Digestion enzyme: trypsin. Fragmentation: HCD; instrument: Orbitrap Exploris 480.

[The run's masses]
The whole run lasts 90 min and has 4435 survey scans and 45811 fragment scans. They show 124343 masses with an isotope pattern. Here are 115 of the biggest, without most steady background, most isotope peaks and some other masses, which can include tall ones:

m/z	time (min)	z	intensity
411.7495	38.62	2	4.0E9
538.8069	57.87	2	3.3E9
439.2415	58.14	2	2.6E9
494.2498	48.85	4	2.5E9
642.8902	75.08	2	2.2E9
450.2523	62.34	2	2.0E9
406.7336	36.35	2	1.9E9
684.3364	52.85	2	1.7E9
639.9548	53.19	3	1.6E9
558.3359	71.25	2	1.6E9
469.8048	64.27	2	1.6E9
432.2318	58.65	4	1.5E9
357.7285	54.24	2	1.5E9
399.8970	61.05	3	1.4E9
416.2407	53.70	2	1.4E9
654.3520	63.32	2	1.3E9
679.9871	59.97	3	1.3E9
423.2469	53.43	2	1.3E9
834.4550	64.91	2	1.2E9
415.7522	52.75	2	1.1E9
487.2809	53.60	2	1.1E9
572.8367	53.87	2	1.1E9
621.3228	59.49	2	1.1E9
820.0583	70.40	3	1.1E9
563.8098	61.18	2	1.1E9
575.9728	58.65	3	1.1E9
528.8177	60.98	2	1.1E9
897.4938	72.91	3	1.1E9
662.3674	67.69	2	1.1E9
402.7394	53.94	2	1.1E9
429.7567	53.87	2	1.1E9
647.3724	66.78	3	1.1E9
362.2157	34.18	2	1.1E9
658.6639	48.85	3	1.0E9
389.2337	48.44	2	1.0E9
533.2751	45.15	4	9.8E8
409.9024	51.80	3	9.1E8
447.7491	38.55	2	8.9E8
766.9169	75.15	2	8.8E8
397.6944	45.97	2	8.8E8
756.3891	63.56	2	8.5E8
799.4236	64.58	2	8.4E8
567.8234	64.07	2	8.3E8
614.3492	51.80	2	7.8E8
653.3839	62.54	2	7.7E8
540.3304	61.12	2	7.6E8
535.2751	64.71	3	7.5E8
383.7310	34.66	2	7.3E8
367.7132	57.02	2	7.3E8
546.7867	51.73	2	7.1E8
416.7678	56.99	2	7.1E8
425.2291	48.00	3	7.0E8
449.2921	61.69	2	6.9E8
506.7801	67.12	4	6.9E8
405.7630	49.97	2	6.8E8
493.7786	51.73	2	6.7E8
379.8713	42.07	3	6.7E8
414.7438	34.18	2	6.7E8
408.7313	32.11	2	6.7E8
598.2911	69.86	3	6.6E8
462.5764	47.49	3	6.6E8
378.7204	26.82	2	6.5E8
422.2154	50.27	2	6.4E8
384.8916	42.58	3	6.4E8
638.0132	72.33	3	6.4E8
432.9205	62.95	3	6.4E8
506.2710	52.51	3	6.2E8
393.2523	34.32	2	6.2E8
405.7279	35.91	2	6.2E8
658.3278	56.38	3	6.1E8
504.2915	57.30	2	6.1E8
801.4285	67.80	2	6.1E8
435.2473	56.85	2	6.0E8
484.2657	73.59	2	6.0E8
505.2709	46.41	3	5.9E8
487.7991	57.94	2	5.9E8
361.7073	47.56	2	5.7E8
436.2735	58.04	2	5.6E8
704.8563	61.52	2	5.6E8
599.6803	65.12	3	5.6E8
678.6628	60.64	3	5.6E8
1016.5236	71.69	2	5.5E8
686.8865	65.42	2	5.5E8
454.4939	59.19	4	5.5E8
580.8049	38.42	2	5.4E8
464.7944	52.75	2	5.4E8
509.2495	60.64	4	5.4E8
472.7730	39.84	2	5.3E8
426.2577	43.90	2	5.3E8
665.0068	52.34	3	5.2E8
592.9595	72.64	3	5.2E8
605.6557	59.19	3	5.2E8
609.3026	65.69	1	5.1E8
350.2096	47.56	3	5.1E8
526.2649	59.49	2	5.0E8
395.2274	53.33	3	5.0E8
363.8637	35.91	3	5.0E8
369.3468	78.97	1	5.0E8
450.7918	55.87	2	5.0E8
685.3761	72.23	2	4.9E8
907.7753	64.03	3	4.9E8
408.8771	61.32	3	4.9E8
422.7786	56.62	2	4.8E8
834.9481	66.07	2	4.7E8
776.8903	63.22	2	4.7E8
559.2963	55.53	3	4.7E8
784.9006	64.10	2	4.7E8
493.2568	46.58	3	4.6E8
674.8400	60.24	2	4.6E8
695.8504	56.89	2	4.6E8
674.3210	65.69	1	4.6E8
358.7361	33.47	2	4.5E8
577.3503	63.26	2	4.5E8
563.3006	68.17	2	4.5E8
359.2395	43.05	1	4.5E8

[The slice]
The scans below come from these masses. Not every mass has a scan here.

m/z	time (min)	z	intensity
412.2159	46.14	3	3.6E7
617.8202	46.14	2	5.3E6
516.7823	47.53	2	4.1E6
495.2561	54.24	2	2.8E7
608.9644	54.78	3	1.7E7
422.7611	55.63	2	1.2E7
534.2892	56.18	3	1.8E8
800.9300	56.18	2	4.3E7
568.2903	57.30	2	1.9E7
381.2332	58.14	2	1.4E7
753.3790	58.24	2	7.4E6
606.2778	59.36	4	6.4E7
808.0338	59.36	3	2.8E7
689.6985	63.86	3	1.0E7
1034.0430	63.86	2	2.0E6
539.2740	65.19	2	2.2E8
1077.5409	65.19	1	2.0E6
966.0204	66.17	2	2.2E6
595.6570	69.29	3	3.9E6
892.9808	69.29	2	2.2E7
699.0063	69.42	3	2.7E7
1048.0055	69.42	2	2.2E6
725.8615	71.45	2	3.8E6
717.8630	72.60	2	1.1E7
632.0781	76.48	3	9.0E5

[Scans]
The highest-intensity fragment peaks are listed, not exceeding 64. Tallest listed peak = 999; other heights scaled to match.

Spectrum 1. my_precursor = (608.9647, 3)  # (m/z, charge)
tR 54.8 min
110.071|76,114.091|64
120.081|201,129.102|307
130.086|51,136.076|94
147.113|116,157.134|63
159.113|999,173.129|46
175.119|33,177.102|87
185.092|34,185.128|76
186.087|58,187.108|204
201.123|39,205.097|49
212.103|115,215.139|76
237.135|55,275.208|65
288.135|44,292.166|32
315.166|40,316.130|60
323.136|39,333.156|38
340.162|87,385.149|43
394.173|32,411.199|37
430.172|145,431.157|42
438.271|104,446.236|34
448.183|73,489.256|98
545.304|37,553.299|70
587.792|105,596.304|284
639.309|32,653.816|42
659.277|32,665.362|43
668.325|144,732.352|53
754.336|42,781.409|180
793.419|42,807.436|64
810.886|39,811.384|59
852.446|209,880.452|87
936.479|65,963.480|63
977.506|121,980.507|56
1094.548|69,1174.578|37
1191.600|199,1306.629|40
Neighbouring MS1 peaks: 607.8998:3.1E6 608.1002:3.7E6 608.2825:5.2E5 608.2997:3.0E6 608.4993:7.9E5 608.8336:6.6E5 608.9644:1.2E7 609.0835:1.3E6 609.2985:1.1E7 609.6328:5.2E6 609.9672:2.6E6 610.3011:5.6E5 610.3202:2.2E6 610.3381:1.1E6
Interpretation: SVQGFDPNQALDDYKK
ID confidence: 99%
What each peak is: 147.113 y1 | 275.208 y2 | 438.271 y3 | 553.299 y4 | 668.325 y5 | 781.409 y6 | 852.446 y7 | 980.507 y8 | 1094.548 y9 | 1191.600 y10 | 596.304 y10^2 | 1306.629 y11 | 653.816 y11^2 | 187.108 b2 | 315.166 b3 | 129.102 y1-18 | 130.086 y1-17 | 963.480 y8-17 | 1174.578 y10-17 | 587.792 y10-17^2 | 810.886 y14-18^2 | 811.384 y14-17^2 | 159.113 a2 | 157.134 internal AL-28 | 177.102 internal GF-28 | 185.128 internal AL | 186.087 internal QG | 205.097 internal GF | 212.103 internal PN | 292.166 internal YK | 333.156 internal QGF | 340.162 internal PNQ | 411.199 internal PNQA | 448.183 internal QGFD | 639.309 internal PNQALD | 120.081 Imm-F | 136.076 Imm-Y

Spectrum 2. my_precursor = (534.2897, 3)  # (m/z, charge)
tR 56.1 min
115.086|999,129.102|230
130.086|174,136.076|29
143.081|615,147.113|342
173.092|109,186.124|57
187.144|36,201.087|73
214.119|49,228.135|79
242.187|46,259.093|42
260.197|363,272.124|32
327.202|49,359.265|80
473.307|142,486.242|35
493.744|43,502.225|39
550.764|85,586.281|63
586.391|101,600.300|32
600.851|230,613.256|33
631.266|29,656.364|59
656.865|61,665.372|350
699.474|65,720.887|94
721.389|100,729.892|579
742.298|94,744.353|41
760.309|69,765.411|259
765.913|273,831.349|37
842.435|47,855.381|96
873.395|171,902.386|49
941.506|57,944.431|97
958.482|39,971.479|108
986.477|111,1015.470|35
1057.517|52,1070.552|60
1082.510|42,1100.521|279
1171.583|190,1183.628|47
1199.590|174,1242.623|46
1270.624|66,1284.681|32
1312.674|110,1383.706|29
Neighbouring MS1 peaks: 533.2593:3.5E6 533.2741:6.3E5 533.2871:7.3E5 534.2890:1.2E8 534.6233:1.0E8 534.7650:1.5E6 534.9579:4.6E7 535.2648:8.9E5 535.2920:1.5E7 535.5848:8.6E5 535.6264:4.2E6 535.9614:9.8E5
Interpretation: AAEESREELINVLK
ID confidence: 99%
What each peak is: 147.113 y1 | 260.197 y2 | 359.265 y3 | 473.307 y4 | 586.391 y5 | 699.474 y6 | 600.851 y10^2 | 665.372 y11^2 | 729.892 y12^2 | 765.411 y13^2 | 143.081 b2 | 272.124 b3 | 902.386 b8 | 1015.470 b9 | 129.102 y1-18 | 130.086 y1-17 | 242.187 y2-18 | 656.364 y11-18^2 | 656.865 y11-17^2 | 720.887 y12-18^2 | 115.086 a2 | 173.092 internal AE-28 | 186.124 internal NV-28 | 201.087 internal AE | 214.119 internal NV | 228.135 internal IN | 259.093 internal EE | 327.202 internal INV | 502.225 internal EESR | 721.389 y12-18^2 13C | 765.913 y13^2 13C

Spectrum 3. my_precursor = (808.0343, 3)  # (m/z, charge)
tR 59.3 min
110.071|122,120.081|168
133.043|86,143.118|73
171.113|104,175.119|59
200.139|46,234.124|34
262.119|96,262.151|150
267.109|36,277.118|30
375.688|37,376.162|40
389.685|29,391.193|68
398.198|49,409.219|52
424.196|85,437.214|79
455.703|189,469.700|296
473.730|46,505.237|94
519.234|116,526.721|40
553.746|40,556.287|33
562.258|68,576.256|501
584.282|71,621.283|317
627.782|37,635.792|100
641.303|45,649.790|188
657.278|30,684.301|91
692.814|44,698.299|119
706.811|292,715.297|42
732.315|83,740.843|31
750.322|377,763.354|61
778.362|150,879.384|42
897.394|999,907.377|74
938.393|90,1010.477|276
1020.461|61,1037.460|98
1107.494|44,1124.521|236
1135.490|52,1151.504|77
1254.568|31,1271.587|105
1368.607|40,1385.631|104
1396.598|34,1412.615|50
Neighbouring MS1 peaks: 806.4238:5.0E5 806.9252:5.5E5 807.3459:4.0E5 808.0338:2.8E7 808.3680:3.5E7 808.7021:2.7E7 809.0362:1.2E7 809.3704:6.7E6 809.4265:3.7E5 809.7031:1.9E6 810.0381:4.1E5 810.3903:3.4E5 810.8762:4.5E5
Interpretation: VAEHFGHC[Carbamidomethyl]VNFNIFETEESR
ID confidence: 99%
What each peak is: 175.119 y1 | 262.151 y2 | 391.193 y3 | 621.283 y5 | 750.322 y6 | 897.394 y7 | 1010.477 y8 | 1124.521 y9 | 1271.587 y10 | 1385.631 y11 | 171.113 b2 | 437.214 b4 | 584.282 b5 | 641.303 b6 | 778.362 b7 | 389.685 b7^2 | 938.393 b8 | 469.700 b8^2 | 1037.460 b9 | 519.234 b9^2 | 1151.504 b10 | 576.256 b10^2 | 649.790 b11^2 | 1412.615 b12 | 706.811 b12^2 | 763.354 b13^2 | 732.315 y6-18 | 879.384 y7-18 | 1107.494 y9-17 | 1254.568 y10-17 | 627.782 y10-17^2 | 1368.607 y11-17 | 698.299 b12-17^2 | 143.118 a2 | 409.219 a4 | 556.287 a5 | 234.124 internal NF-28 | 262.119 internal NF | 267.109 internal EH | 277.118 internal FE | 376.162 internal NFN | 110.071 Imm-H | 120.081 Imm-F | 133.043 Imm-C(cam)

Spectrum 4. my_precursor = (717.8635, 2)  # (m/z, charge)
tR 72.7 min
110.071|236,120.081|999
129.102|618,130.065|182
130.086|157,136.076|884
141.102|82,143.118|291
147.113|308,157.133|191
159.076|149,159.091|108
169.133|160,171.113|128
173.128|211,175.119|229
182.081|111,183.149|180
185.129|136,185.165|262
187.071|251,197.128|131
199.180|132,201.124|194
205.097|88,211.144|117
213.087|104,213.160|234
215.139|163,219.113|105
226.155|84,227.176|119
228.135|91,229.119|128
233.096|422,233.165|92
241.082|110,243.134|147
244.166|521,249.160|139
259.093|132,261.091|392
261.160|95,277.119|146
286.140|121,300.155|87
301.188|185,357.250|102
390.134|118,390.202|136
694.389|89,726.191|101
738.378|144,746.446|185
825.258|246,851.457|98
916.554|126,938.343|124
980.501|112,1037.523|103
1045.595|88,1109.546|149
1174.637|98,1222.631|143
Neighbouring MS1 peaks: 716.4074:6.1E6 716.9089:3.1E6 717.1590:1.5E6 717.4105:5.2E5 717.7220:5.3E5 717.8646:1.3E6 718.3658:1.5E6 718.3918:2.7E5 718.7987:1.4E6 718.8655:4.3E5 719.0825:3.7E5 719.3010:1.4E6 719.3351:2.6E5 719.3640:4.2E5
Interpretation: MEEEGIFELLPK
ID confidence: 99%
What each peak is: 147.113 y1 | 244.166 y2 | 357.250 y3 | 746.446 y6 | 916.554 y8 | 1045.595 y9 | 1174.637 y10 | 261.091 b2 | 390.134 b3 | 129.102 y1-18 | 130.086 y1-17 | 226.155 y2-18 | 233.096 a2 | 300.155 internal EGI | 390.202 internal IFE | 120.081 Imm-F

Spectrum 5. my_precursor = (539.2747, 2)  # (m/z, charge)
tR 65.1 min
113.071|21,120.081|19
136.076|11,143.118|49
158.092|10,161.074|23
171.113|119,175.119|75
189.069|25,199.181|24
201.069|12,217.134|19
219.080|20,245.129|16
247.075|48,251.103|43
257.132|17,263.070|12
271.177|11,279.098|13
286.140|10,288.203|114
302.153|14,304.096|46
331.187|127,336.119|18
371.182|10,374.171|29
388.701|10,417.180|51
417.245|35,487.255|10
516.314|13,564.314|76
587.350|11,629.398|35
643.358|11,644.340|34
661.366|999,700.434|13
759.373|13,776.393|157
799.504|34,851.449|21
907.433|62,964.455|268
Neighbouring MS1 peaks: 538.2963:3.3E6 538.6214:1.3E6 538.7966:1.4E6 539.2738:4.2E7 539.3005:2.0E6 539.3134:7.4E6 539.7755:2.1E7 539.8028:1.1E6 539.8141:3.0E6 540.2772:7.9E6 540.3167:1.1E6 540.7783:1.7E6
Interpretation: LGMDPFELR
ID confidence: 99%
What each peak is: 175.119 y1 | 288.203 y2 | 417.245 y3 | 564.314 y4 | 661.366 y5 | 331.187 y5^2 | 776.393 y6 | 388.701 y6^2 | 907.433 y7 | 964.455 y8 | 171.113 b2 | 302.153 b3 | 417.180 b4 | 158.092 y1-17 | 271.177 y2-17 | 643.358 y5-18 | 644.340 y5-17 | 759.373 y6-17 | 143.118 a2 | 161.074 internal GM-28 | 189.069 internal GM | 217.134 internal PF-28 | 219.080 internal MD-28 | 245.129 internal PF | 247.075 internal MD | 304.096 internal GMD | 374.171 internal PFE | 487.255 internal PFEL | 120.081 Imm-F

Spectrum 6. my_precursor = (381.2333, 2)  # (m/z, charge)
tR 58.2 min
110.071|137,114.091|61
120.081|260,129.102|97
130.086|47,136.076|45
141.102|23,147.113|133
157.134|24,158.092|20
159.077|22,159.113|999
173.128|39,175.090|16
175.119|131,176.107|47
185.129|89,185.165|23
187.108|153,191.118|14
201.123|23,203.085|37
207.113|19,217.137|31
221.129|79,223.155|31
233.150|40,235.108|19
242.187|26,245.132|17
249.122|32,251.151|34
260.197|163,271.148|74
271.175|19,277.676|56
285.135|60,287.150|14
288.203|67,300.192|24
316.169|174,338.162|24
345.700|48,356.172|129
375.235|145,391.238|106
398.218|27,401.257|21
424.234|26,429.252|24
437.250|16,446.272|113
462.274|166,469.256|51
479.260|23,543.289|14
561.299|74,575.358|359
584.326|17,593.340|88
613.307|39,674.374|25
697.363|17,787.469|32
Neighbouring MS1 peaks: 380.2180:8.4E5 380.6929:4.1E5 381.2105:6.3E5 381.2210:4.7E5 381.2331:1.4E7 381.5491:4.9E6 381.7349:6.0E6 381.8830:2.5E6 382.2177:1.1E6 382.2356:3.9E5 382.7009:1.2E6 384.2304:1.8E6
Interpretation: SVLAMLK
ID confidence: 75%
Also possible: anything else (prob. 25%)
What each peak is: 147.113 y1 | 260.197 y2 | 391.238 y3 | 462.274 y4 | 575.358 y5 | 187.108 b2 | 300.192 b3 | 129.102 y1-18 | 130.086 y1-17 | 242.187 y2-18 | 159.113 a2 | 157.134 internal LA-28 | 175.090 internal AM-28 | 185.129 internal LA | 203.085 internal AM | 217.137 internal ML-28 | 245.132 internal ML | 316.169 internal LAM | 429.252 internal LAML

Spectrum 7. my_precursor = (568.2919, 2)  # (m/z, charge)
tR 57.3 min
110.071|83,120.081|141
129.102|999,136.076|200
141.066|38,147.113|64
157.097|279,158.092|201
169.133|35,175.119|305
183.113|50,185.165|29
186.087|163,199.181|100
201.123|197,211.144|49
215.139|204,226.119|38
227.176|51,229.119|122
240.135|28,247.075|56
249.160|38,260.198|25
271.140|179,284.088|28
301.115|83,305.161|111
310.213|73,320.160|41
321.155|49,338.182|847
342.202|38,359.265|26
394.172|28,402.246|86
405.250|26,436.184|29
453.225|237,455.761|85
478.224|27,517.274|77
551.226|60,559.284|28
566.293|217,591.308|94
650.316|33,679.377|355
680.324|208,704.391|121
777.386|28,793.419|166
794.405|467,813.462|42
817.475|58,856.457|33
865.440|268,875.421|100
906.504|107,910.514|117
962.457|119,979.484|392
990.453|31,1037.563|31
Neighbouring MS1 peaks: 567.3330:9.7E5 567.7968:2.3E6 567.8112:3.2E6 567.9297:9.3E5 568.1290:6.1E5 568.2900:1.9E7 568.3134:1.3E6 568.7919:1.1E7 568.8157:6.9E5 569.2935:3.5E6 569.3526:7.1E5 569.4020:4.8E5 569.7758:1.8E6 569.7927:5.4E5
Interpretation: GVNADLLDYR
ID confidence: 99%
What each peak is: 175.119 y1 | 338.182 y2 | 566.293 y4 | 679.377 y5 | 794.405 y6 | 865.440 y7 | 979.484 y8 | 157.097 b2 | 271.140 b3 | 158.092 y1-17 | 321.155 y2-17 | 436.184 y3-17 | 962.457 y8-17 | 129.102 a2 | 559.284 p-18^2 | 186.087 internal NA | 199.181 internal LL-28 | 201.123 internal DL-28 | 227.176 internal LL | 229.119 internal DL | 301.115 internal NAD | 342.202 internal DLL | 136.076 Imm-Y

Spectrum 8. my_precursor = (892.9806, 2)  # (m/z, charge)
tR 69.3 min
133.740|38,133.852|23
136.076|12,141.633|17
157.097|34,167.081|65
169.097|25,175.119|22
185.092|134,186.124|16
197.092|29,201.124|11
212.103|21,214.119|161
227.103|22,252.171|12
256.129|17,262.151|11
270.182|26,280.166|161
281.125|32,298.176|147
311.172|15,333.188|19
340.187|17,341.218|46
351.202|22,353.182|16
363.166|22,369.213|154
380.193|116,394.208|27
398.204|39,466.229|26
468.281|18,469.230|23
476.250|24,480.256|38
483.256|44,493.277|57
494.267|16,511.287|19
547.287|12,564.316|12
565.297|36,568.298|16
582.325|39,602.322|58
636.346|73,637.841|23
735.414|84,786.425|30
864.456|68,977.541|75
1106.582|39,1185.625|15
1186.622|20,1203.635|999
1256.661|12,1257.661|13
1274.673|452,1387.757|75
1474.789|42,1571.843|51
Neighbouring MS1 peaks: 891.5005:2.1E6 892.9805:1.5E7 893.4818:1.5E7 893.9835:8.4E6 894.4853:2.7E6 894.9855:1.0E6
Interpretation: VNPSIAPELEVGVFASR
ID confidence: 99%
What each peak is: 175.119 y1 | 262.151 y2 | 333.188 y3 | 480.256 y4 | 636.346 y6 | 735.414 y7 | 864.456 y8 | 977.541 y9 | 1106.582 y10 | 1203.635 y11 | 602.322 y11^2 | 1274.673 y12 | 637.841 y12^2 | 1387.757 y13 | 1474.789 y14 | 1571.843 y15 | 786.425 y15^2 | 214.119 b2 | 311.172 b3 | 398.204 b4 | 511.287 b5 | 582.325 b6 | 1185.625 y11-18 | 1256.661 y12-18 | 197.092 b2-17 | 380.193 b4-18 | 493.277 b5-18 | 564.316 b6-18 | 565.297 b6-17 | 186.124 a2 | 157.097 internal VG | 167.081 internal PS-18 | 169.097 internal AP | 185.092 internal PS | 201.124 internal SI | 212.103 internal NP | 227.103 internal PE | 280.166 internal PSI-18 | 298.176 internal PSI | 340.187 internal PEL | 369.213 internal PSIA | 469.230 internal PELE | 568.298 internal PELEV | 1186.622 y11-18 13C | 1257.661 y12-18 13C

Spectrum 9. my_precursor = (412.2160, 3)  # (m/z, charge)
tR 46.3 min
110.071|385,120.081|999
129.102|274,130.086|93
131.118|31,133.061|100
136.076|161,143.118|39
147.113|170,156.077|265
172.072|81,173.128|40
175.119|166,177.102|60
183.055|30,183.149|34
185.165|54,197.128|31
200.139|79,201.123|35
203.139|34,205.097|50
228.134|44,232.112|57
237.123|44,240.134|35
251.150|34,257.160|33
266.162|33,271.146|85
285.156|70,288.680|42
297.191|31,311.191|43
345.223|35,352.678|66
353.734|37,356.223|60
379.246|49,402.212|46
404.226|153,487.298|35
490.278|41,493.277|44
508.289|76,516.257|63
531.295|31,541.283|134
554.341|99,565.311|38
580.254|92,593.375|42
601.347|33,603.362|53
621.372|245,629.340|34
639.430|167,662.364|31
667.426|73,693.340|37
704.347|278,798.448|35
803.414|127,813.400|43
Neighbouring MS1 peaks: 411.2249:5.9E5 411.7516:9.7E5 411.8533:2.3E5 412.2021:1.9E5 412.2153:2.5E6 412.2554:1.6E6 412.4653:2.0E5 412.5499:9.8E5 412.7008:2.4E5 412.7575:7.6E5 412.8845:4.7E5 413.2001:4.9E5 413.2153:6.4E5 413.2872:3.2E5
Interpretation: FGNIVYHGATR
ID confidence: 99%
What each peak is: 175.119 y1 | 404.226 y4 | 541.283 y5 | 271.146 y5^2 | 704.347 y6 | 352.678 y6^2 | 803.414 y7 | 402.212 y7^2 | 205.097 b2 | 531.295 b5 | 813.400 b7-18 | 177.102 a2 | 172.072 internal GN | 200.139 internal NI-28 | 228.134 internal NI | 285.156 internal GNI | 110.071 Imm-H | 120.081 Imm-F | 136.076 Imm-Y

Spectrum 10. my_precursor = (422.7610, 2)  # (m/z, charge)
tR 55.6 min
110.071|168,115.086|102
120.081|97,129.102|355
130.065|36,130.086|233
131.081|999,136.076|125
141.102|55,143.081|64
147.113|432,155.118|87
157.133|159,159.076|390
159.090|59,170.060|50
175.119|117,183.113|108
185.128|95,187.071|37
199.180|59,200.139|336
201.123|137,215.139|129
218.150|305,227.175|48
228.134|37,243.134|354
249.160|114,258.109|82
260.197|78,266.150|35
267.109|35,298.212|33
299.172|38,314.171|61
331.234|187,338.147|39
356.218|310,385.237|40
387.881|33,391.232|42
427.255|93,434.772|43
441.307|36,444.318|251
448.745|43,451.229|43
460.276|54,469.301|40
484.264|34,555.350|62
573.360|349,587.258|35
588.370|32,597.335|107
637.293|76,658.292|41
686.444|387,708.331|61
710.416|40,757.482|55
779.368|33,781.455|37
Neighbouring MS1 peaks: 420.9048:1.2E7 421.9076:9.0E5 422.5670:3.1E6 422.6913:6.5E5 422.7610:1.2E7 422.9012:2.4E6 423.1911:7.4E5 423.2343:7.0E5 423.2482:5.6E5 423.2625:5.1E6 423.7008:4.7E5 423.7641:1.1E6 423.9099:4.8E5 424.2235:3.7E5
Interpretation: SALELIAK
ID confidence: 99%
What each peak is: 147.113 y1 | 218.150 y2 | 331.234 y3 | 444.318 y4 | 573.360 y5 | 686.444 y6 | 757.482 y7 | 159.076 b2 | 129.102 y1-18 | 130.086 y1-17 | 200.139 y2-18 | 201.123 y2-17 | 555.350 y5-18 | 131.081 a2 | 157.133 internal AL-28 | 185.128 internal AL | 199.180 internal LI-28 | 215.139 internal LE-28 | 227.175 internal LI | 243.134 internal LE | 298.212 internal LIA | 314.171 internal ALE | 356.218 internal LEL | 427.255 internal ALEL | 469.301 internal LELI

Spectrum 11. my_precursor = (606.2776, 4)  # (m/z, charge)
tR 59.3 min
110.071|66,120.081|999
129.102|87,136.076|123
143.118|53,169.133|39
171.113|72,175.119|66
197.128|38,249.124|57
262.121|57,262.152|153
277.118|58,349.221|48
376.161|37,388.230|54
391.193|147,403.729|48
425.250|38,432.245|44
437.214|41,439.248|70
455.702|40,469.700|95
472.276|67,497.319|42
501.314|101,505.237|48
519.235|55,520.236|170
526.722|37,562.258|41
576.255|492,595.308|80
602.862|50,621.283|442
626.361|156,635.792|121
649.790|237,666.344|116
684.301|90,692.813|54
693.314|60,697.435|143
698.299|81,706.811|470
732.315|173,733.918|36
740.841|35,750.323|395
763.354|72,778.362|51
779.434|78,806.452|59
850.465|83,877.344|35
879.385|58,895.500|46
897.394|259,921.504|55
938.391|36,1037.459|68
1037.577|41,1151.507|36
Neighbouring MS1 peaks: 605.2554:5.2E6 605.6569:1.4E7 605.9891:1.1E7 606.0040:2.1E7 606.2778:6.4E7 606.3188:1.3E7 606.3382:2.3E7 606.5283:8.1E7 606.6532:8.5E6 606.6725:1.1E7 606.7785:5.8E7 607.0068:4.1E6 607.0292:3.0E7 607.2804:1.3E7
The same neutral mass as scan 3, at another charge and at about the same time. Shared peaks include scan 3's b12^2, b13^2, y1, y2, y3, y5, y6 and y7.
Interpretation: VAEHFGHC[Carbamidomethyl]VNFNIFETEESR
ID confidence: 99%
What each peak is: 175.119 y1 | 262.152 y2 | 391.193 y3 | 520.236 y4 | 621.283 y5 | 750.323 y6 | 897.394 y7 | 693.314 y11^2 | 171.113 b2 | 437.214 b4 | 778.362 b7 | 938.391 b8 | 469.700 b8^2 | 1037.459 b9 | 519.235 b9^2 | 1151.507 b10 | 576.255 b10^2 | 649.790 b11^2 | 706.811 b12^2 | 763.354 b13^2 | 732.315 y6-18 | 879.385 y7-18 | 698.299 b12-17^2 | 143.118 a2 | 249.124 internal FE-28 | 277.118 internal FE | 376.161 internal NFN | 110.071 Imm-H | 120.081 Imm-F
Probable second peptide in the scan: RIINEPTAAALAYGLDK (3+), giving 432.245 y4 | 497.319 b4 | 595.308 y5 | 626.361 b5 | 666.344 y6 | 779.434 y7 | 850.465 y8 | 895.500 b8 | 921.504 y9 | 1037.577 b10

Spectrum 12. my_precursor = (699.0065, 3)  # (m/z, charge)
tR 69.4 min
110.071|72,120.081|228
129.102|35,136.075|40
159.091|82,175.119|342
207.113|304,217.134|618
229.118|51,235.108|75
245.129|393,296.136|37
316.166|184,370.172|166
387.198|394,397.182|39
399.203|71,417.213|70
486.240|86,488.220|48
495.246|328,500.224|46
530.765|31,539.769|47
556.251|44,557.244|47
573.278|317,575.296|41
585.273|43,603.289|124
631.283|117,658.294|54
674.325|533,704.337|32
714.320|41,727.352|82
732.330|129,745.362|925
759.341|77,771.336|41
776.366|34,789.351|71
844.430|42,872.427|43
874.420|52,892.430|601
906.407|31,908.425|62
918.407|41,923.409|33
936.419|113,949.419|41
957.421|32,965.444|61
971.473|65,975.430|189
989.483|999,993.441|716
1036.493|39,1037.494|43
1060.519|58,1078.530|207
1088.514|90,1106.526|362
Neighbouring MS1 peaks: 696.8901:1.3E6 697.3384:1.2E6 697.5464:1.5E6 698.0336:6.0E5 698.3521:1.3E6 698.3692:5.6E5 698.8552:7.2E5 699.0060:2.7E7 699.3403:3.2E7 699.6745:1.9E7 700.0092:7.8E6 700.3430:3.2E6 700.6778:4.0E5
Interpretation: SFTTGHTGFGIPFATWPDR
ID confidence: 99%
What each peak is: 175.119 y1 | 387.198 y3 | 573.278 y4 | 674.325 y5 | 745.362 y6 | 892.430 y7 | 989.483 y8 | 495.246 y8^2 | 235.108 b2 | 631.283 b6 | 732.330 b7 | 789.351 b8 | 936.419 b9 | 993.441 b10 | 1106.526 b11 | 370.172 y3-17 | 556.251 y4-17 | 727.352 y6-18 | 874.420 y7-18 | 971.473 y8-18 | 486.240 y8-18^2 | 714.320 b7-18 | 771.336 b8-18 | 918.407 b9-18 | 975.430 b10-18 | 488.220 b10-18^2 | 1088.514 b11-18 | 207.113 a2 | 603.289 a6 | 704.337 a7 | 908.425 a9 | 965.444 a10 | 1078.530 a11 | 217.134 internal PF-28 | 245.129 internal PF | 296.136 internal TGH | 316.166 internal PFA | 397.182 internal TTGH | 417.213 internal PFAT | 110.071 Imm-H | 120.081 Imm-F | 159.091 Imm-W

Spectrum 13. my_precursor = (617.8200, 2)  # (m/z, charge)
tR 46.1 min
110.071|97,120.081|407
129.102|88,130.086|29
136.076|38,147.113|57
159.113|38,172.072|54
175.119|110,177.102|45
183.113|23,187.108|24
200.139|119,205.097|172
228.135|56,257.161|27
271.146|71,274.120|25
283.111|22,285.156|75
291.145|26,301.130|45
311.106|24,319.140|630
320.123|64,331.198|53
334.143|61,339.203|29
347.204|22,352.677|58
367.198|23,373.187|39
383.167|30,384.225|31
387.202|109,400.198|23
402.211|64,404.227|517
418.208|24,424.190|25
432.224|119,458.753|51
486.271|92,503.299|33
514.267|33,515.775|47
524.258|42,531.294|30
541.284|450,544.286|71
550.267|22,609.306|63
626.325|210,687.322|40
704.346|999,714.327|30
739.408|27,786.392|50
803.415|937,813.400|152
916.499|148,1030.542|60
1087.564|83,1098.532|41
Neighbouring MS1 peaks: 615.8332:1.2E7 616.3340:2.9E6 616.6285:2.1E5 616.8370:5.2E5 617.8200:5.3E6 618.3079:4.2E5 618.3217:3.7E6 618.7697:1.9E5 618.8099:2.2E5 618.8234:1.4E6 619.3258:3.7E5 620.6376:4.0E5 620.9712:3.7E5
Same neutral mass as scan 9, at another charge and at about the same time. Shared peaks include scan 9's y1, y4, y5, y5^2, y6, y6^2, y7 and y7^2.
Interpretation: FGNIVYHGATR
ID confidence: 99%
What each peak is: 175.119 y1 | 347.204 y3 | 404.227 y4 | 541.284 y5 | 271.146 y5^2 | 704.346 y6 | 352.677 y6^2 | 803.415 y7 | 402.211 y7^2 | 916.499 y8 | 458.753 y8^2 | 1030.542 y9 | 515.775 y9^2 | 1087.564 y10 | 544.286 y10^2 | 205.097 b2 | 319.140 b3 | 432.224 b4 | 531.294 b5 | 387.202 y4-17 | 524.258 y5-17 | 687.322 y6-17 | 786.392 y7-17 | 301.130 b3-18 | 514.267 b5-17 | 813.400 b7-18 | 177.102 a2 | 291.145 a3 | 503.299 a5 | 609.306 p-17^2 | 172.072 internal GN | 200.139 internal NI-28 | 228.135 internal NI | 285.156 internal GNI | 384.225 internal GNIV | 400.198 internal VYH | 110.071 Imm-H | 120.081 Imm-F | 136.076 Imm-Y

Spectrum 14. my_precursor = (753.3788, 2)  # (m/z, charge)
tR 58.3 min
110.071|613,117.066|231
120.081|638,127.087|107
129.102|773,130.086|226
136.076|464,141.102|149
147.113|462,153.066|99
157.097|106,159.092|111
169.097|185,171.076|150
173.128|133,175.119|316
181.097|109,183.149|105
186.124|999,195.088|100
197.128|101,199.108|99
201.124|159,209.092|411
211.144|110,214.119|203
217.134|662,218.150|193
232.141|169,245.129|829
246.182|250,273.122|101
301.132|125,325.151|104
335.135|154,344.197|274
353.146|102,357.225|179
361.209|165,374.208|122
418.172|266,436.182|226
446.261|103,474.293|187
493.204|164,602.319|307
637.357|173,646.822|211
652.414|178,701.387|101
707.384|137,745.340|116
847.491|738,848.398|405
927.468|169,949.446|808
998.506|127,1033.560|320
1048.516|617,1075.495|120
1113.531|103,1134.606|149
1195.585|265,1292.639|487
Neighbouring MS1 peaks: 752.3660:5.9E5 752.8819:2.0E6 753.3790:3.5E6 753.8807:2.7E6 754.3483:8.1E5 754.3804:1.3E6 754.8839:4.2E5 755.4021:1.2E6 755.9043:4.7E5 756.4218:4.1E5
Interpretation: NVPFVTGSEELDAK
ID confidence: 99%
What each peak is: 147.113 y1 | 218.150 y2 | 446.261 y4 | 848.398 y8 | 949.446 y9 | 1048.516 y10 | 1195.585 y11 | 1292.639 y12 | 646.822 y12^2 | 214.119 b2 | 129.102 y1-18 | 130.086 y1-17 | 201.124 y2-17 | 186.124 a2 | 344.197 internal VPF | 120.081 Imm-F

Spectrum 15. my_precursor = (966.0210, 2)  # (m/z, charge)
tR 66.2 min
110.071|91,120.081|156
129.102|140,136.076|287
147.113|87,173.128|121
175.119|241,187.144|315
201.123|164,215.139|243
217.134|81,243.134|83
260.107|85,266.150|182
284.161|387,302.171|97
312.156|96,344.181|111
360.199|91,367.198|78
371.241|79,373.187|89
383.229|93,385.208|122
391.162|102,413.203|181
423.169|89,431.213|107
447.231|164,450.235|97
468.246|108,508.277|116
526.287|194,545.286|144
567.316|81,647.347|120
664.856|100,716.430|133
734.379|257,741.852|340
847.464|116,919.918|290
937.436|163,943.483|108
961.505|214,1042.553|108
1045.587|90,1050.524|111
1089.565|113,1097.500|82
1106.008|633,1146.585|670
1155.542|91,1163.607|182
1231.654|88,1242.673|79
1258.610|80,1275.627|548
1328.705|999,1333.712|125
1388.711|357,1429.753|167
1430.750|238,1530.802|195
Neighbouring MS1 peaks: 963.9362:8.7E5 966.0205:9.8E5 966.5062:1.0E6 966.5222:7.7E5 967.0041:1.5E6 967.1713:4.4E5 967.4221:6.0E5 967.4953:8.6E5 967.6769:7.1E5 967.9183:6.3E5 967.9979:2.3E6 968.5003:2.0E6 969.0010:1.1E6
Interpretation: VTTVTTPGETIDVLVTER
ID confidence: 99%
What each peak is: 175.119 y1 | 716.430 y6 | 1045.587 y9 | 1231.654 y11 | 1328.705 y12 | 664.856 y12^2 | 1429.753 y13 | 1530.802 y14 | 201.123 b2 | 302.171 b3 | 284.161 b3-18 | 383.229 b4-18 | 173.128 a2 | 344.181 internal ETI | 1430.750 y13 13C

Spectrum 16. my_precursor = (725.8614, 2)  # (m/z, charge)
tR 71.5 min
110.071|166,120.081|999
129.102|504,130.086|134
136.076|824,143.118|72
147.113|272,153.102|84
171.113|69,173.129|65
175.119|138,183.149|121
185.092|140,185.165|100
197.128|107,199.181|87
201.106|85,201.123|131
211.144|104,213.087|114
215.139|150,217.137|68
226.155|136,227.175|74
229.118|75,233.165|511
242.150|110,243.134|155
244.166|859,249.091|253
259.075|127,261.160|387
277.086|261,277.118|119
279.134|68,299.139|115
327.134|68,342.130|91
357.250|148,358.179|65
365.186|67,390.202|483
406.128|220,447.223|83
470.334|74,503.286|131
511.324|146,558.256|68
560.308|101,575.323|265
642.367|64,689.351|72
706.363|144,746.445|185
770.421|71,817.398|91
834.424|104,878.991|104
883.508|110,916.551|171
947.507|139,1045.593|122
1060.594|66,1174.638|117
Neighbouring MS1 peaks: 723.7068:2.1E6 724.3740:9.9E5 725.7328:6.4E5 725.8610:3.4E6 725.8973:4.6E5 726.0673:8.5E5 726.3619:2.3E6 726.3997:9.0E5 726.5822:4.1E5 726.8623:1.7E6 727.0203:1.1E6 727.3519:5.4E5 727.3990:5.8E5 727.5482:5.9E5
Relative to scan 4, this peptide measures about 16.00 Da heavier. Shared peaks include scan 4's y1, y2, y3, y6, y8, y9 and y10. Moved by the same mass: that scan's b2 to 277.086, b3 to 406.128.
Interpretation: M[Oxidation]EEEGIFELLPK
ID confidence: 99%
What each peak is: 147.113 y1 | 244.166 y2 | 357.250 y3 | 470.334 y4 | 746.445 y6 | 916.551 y8 | 1045.593 y9 | 1174.638 y10 | 277.086 b2 | 406.128 b3 | 129.102 y1-18 | 130.086 y1-17 | 226.155 y2-18 | 213.087 b2-64 | 259.075 b2-18 | 342.130 b3-64 | 249.091 a2 | 447.223 internal EGIF | 120.081 Imm-F
Probable second peptide in the scan: FLEIIQMPLM[Oxidation]AK (2+), giving 261.160 b2 | 365.186 y3 | 390.202 b3 | 503.286 b4 | 575.323 y5 | 706.363 y6 | 834.424 y7 | 947.507 y8 | 1060.594 y9

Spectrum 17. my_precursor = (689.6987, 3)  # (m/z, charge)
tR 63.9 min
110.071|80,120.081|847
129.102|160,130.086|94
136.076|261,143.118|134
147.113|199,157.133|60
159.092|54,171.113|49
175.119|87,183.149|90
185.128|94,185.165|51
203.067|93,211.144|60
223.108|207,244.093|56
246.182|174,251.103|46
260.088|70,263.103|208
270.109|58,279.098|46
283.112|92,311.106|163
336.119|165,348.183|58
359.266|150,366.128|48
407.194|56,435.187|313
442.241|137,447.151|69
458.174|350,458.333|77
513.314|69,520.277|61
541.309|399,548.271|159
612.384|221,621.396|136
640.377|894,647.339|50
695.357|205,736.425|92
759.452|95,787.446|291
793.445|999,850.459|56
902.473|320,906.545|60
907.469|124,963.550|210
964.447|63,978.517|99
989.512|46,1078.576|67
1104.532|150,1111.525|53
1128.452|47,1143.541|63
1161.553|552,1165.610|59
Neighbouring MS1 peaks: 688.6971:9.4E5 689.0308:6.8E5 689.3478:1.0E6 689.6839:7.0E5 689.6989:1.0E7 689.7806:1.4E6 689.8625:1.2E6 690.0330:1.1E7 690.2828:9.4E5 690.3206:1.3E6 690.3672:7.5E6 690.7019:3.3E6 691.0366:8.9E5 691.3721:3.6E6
Interpretation: VRGEVVFDSDGIGDYVIVK
ID confidence: 99%
What each peak is: 147.113 y1 | 246.182 y2 | 359.266 y3 | 458.333 y4 | 621.396 y5 | 736.425 y6 | 793.445 y7 | 963.550 y9 | 1078.576 y10 | 1165.610 y11 | 442.241 b4 | 541.309 b5 | 640.377 b6 | 787.446 b7 | 902.473 b8 | 989.512 b9 | 1104.532 b10 | 1161.553 b11 | 129.102 y1-18 | 130.086 y1-17 | 120.081 b2-17^2 | 1143.541 b11-18 | 513.314 a5 | 612.384 a6 | 759.452 a7 | 143.118 internal GI-28 | 171.113 internal GI | 203.067 internal DS | 251.103 internal DY-28 | 260.088 internal SDG | 263.103 internal FD | 279.098 internal DY | 336.119 internal GDY | 435.187 internal GDYV | 136.076 Imm-Y

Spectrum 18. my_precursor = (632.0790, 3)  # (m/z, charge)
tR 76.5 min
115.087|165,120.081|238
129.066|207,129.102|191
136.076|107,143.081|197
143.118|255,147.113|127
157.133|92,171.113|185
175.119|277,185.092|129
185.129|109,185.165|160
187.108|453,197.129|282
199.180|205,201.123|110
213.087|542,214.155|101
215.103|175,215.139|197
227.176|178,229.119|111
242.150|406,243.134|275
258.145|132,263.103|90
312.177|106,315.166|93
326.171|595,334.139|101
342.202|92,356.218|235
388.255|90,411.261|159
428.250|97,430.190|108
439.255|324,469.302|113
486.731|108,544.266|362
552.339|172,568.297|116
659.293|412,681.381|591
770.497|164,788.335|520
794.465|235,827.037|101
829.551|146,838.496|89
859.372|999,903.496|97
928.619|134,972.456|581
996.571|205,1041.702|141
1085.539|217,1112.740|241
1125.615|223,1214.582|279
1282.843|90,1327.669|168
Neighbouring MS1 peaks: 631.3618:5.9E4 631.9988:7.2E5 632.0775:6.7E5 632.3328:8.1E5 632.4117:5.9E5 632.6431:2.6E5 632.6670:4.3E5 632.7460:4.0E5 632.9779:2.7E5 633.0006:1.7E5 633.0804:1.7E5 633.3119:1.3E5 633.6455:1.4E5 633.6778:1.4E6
Interpretation: AAVLSGLGIALVSKLIIQK
ID confidence: 90%
What each peak is: 147.113 y1 | 388.255 y3 | 829.551 y7 | 928.619 y8 | 1041.702 y9 | 1112.740 y10 | 1282.843 y12 | 770.497 y15^2 | 827.037 y16^2 | 143.081 b2 | 242.150 b3 | 129.102 y1-18 | 258.145 y2-17 | 115.087 a2 | 214.155 a3
Probable second peptide in the scan: GAPDLIIEILAEDTMHR (3+), giving 129.066 b2 | 175.119 y1 | 312.177 y2 | 544.266 y4 | 659.293 y5 | 788.335 y6 | 859.372 y7 | 972.456 y8 | 1085.539 y9 | 1214.582 y10 | 1327.669 y11

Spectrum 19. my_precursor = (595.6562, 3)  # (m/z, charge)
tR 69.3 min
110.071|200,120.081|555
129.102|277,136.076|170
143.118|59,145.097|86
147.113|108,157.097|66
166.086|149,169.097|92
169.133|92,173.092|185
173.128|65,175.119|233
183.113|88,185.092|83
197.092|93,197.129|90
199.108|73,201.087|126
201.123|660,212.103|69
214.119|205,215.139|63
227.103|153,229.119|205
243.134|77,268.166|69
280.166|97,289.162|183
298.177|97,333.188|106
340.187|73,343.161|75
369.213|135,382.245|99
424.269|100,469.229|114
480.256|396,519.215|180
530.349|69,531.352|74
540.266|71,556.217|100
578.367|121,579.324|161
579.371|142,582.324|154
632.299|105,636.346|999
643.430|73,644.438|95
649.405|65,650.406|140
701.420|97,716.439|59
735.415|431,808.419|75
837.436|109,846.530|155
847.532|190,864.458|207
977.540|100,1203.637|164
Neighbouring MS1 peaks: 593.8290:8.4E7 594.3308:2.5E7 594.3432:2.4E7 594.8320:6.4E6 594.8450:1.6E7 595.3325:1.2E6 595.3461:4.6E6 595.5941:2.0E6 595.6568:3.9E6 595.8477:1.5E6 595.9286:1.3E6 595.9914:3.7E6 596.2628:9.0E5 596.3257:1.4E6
Same neutral mass as scan 8, at another charge and at about the same time. The peaks in common include scan 8's y1, y3, y4, y6, y7, y8, y9 and y11.
Interpretation: VNPSIAPELEVGVFASR
ID confidence: 99%
What each peak is: 175.119 y1 | 333.188 y3 | 480.256 y4 | 579.324 y5 | 636.346 y6 | 735.415 y7 | 864.458 y8 | 977.540 y9 | 1203.637 y11 | 214.119 b2 | 582.324 b6 | 808.419 b8 | 197.092 b2-17 | 280.166 internal PSI-18 | 298.177 internal PSI | 340.187 internal PEL | 369.213 internal PSIA | 469.229 internal PELE | 120.081 Imm-F

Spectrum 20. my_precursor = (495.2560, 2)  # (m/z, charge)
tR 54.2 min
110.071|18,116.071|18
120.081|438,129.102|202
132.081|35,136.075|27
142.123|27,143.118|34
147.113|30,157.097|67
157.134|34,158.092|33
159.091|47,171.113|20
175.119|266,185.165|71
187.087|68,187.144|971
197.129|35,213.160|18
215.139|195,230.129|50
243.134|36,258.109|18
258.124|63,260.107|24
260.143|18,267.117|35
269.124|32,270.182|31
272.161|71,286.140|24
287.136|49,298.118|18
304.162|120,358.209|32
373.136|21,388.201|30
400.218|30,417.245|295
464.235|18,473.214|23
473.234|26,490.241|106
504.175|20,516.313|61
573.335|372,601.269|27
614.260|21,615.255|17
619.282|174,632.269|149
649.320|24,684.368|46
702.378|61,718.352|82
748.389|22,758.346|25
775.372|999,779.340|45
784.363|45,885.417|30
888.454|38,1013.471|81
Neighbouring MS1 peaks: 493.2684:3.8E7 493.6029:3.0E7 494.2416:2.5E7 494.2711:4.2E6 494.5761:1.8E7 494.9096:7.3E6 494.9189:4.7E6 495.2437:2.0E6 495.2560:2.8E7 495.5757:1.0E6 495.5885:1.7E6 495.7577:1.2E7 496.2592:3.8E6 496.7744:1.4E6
Interpretation: TLGVEWER
ID confidence: 99%
What each peak is: 175.119 y1 | 304.162 y2 | 490.241 y3 | 619.282 y4 | 718.352 y5 | 775.372 y6 | 888.454 y7 | 215.139 b2 | 272.161 b3 | 158.092 y1-17 | 287.136 y2-17 | 473.214 y3-17 | 601.269 y4-18 | 758.346 y6-17 | 197.129 b2-18 | 187.144 a2 | 129.102 internal GV-28 | 143.118 internal LG-28 | 157.097 internal GV | 171.113 internal LG | 270.182 internal LGV | 286.140 internal GVE | 159.091 Imm-W
Probable second peptide in the scan: KMQEDFEGVLER (3+), giving 260.143 b2 | 388.201 b3 | 417.245 y3 | 516.313 y4 | 573.335 y5 | 632.269 b5 | 702.378 y6 | 779.340 b6

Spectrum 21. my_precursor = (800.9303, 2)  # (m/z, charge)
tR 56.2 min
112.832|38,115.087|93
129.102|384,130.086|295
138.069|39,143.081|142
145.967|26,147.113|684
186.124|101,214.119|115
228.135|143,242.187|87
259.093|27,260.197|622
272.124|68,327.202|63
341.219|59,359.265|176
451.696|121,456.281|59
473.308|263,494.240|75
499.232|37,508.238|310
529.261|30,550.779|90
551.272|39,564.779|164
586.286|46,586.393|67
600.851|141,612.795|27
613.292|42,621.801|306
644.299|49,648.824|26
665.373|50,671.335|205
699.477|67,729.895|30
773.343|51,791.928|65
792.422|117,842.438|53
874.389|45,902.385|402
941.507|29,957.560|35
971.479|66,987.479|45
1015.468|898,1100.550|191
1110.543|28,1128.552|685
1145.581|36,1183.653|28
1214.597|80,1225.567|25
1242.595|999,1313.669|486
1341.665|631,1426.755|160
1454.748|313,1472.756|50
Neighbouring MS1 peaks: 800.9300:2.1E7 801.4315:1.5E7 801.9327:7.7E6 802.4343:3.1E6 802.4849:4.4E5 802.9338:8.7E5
Same neutral mass as scan 2, in a different charge state and at about the same time. Recurring here: scan 2's y2, y3, y4, y5, y6, y10^2, y11^2 and y12^2.
Interpretation: AAEESREELINVLK
ID confidence: 99%
What each peak is: 147.113 y1 | 260.197 y2 | 359.265 y3 | 473.308 y4 | 586.393 y5 | 699.477 y6 | 957.560 y8 | 600.851 y10^2 | 665.373 y11^2 | 729.895 y12^2 | 143.081 b2 | 272.124 b3 | 644.299 b6 | 773.343 b7 | 902.385 b8 | 451.696 b8^2 | 1015.468 b9 | 508.238 b9^2 | 1128.552 b10 | 564.779 b10^2 | 1242.595 b11 | 621.801 b11^2 | 1341.665 b12 | 671.335 b12^2 | 1454.748 b13 | 129.102 y1-18 | 130.086 y1-17 | 242.187 y2-18 | 456.281 y4-17 | 499.232 b9-18^2 | 1110.543 b10-18 | 1225.567 b11-17 | 612.795 b11-18^2 | 613.292 b11-17^2 | 115.087 a2 | 874.389 a8 | 987.479 a9 | 1214.597 a11 | 1313.669 a12 | 1426.755 a13 | 791.928 p-18^2 | 792.422 p-17^2 | 186.124 internal NV-28 | 214.119 internal NV | 228.135 internal IN | 259.093 internal EE | 327.202 internal INV | 341.219 internal LIN

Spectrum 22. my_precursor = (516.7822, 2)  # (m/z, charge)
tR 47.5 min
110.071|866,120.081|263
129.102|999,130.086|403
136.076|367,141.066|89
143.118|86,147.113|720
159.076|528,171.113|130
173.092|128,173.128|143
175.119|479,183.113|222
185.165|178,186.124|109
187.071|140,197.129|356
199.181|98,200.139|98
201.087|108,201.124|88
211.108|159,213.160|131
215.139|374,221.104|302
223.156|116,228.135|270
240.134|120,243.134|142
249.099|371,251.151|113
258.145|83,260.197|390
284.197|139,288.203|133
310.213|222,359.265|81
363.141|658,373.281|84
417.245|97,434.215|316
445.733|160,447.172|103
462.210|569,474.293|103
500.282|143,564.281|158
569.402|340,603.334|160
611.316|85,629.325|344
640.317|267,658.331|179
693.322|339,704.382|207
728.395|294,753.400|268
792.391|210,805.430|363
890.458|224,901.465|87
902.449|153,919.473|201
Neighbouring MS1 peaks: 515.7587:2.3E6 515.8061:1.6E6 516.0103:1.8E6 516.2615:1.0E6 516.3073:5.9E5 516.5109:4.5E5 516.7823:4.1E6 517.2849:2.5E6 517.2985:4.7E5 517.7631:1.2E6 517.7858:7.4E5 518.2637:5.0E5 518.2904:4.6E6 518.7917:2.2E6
Interpretation: LNTTEDVLK
ID confidence: 99%
What each peak is: 147.113 y1 | 260.197 y2 | 359.265 y3 | 474.293 y4 | 603.334 y5 | 704.382 y6 | 805.430 y7 | 919.473 y8 | 228.135 b2 | 129.102 y1-18 | 130.086 y1-17 | 901.465 y8-18 | 902.449 y8-17 | 211.108 b2-17 | 200.139 a2 | 447.172 internal TTED

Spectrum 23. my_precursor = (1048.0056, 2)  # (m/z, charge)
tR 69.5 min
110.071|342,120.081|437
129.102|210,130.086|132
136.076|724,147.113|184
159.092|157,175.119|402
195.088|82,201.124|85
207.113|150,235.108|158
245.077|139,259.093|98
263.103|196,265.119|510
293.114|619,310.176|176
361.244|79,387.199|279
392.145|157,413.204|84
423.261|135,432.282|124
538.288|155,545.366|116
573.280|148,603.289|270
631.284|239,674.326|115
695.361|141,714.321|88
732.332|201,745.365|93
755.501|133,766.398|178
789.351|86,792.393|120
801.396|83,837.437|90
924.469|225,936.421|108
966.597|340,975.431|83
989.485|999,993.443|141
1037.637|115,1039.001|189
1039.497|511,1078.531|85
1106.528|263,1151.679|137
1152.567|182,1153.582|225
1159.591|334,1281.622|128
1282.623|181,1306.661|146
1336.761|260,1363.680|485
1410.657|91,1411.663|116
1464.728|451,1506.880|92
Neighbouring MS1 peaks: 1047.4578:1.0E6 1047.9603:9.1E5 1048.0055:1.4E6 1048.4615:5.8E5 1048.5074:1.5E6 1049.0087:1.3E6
The same neutral mass as scan 12, at another charge and at about the same time. Shared peaks include that scan's b10, b11, y1, y3, y4, y5, y6 and y8.
Interpretation: SFTTGHTGFGIPFATWPDR
ID confidence: 99%
What each peak is: 175.119 y1 | 387.199 y3 | 573.280 y4 | 674.326 y5 | 745.365 y6 | 989.485 y8 | 1159.591 y10 | 1306.661 y11 | 1363.680 y12 | 1464.728 y13 | 801.396 y14^2 | 235.108 b2 | 631.284 b6 | 732.332 b7 | 789.351 b8 | 936.421 b9 | 993.443 b10 | 1106.528 b11 | 792.393 y14-18^2 | 714.321 b7-18 | 975.431 b10-18 | 207.113 a2 | 603.289 a6 | 1078.531 a11 | 1039.001 p-18^2 | 1039.497 p-17^2 | 195.088 internal GH | 110.071 Imm-H | 120.081 Imm-F | 159.092 Imm-W

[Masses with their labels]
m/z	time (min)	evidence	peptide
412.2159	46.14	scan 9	FGNIVYHGATR
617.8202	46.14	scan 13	FGNIVYHGATR
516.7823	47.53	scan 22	LNTTEDVLK
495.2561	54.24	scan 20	TLGVEWER
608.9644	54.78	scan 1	SVQGFDPNQALDDYKK
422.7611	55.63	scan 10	SALELIAK
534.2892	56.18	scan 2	AAEESREELINVLK
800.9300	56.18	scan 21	AAEESREELINVLK
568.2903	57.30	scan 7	GVNADLLDYR
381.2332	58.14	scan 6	SVLAMLK (uncertain)
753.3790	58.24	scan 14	NVPFVTGSEELDAK
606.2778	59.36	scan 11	VAEHFGHC[Carbamidomethyl]VNFNIFETEESR
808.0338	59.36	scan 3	VAEHFGHC[Carbamidomethyl]VNFNIFETEESR
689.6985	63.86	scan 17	VRGEVVFDSDGIGDYVIVK
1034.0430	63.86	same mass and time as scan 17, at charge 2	VRGEVVFDSDGIGDYVIVK
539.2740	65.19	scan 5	LGMDPFELR
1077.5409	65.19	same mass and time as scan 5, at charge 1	LGMDPFELR
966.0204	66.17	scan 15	VTTVTTPGETIDVLVTER
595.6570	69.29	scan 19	VNPSIAPELEVGVFASR
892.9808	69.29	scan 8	VNPSIAPELEVGVFASR
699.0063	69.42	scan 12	SFTTGHTGFGIPFATWPDR
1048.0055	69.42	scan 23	SFTTGHTGFGIPFATWPDR
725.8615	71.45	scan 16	M[Oxidation]EEEGIFELLPK
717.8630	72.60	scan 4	MEEEGIFELLPK
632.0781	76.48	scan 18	AAVLSGLGIALVSKLIIQK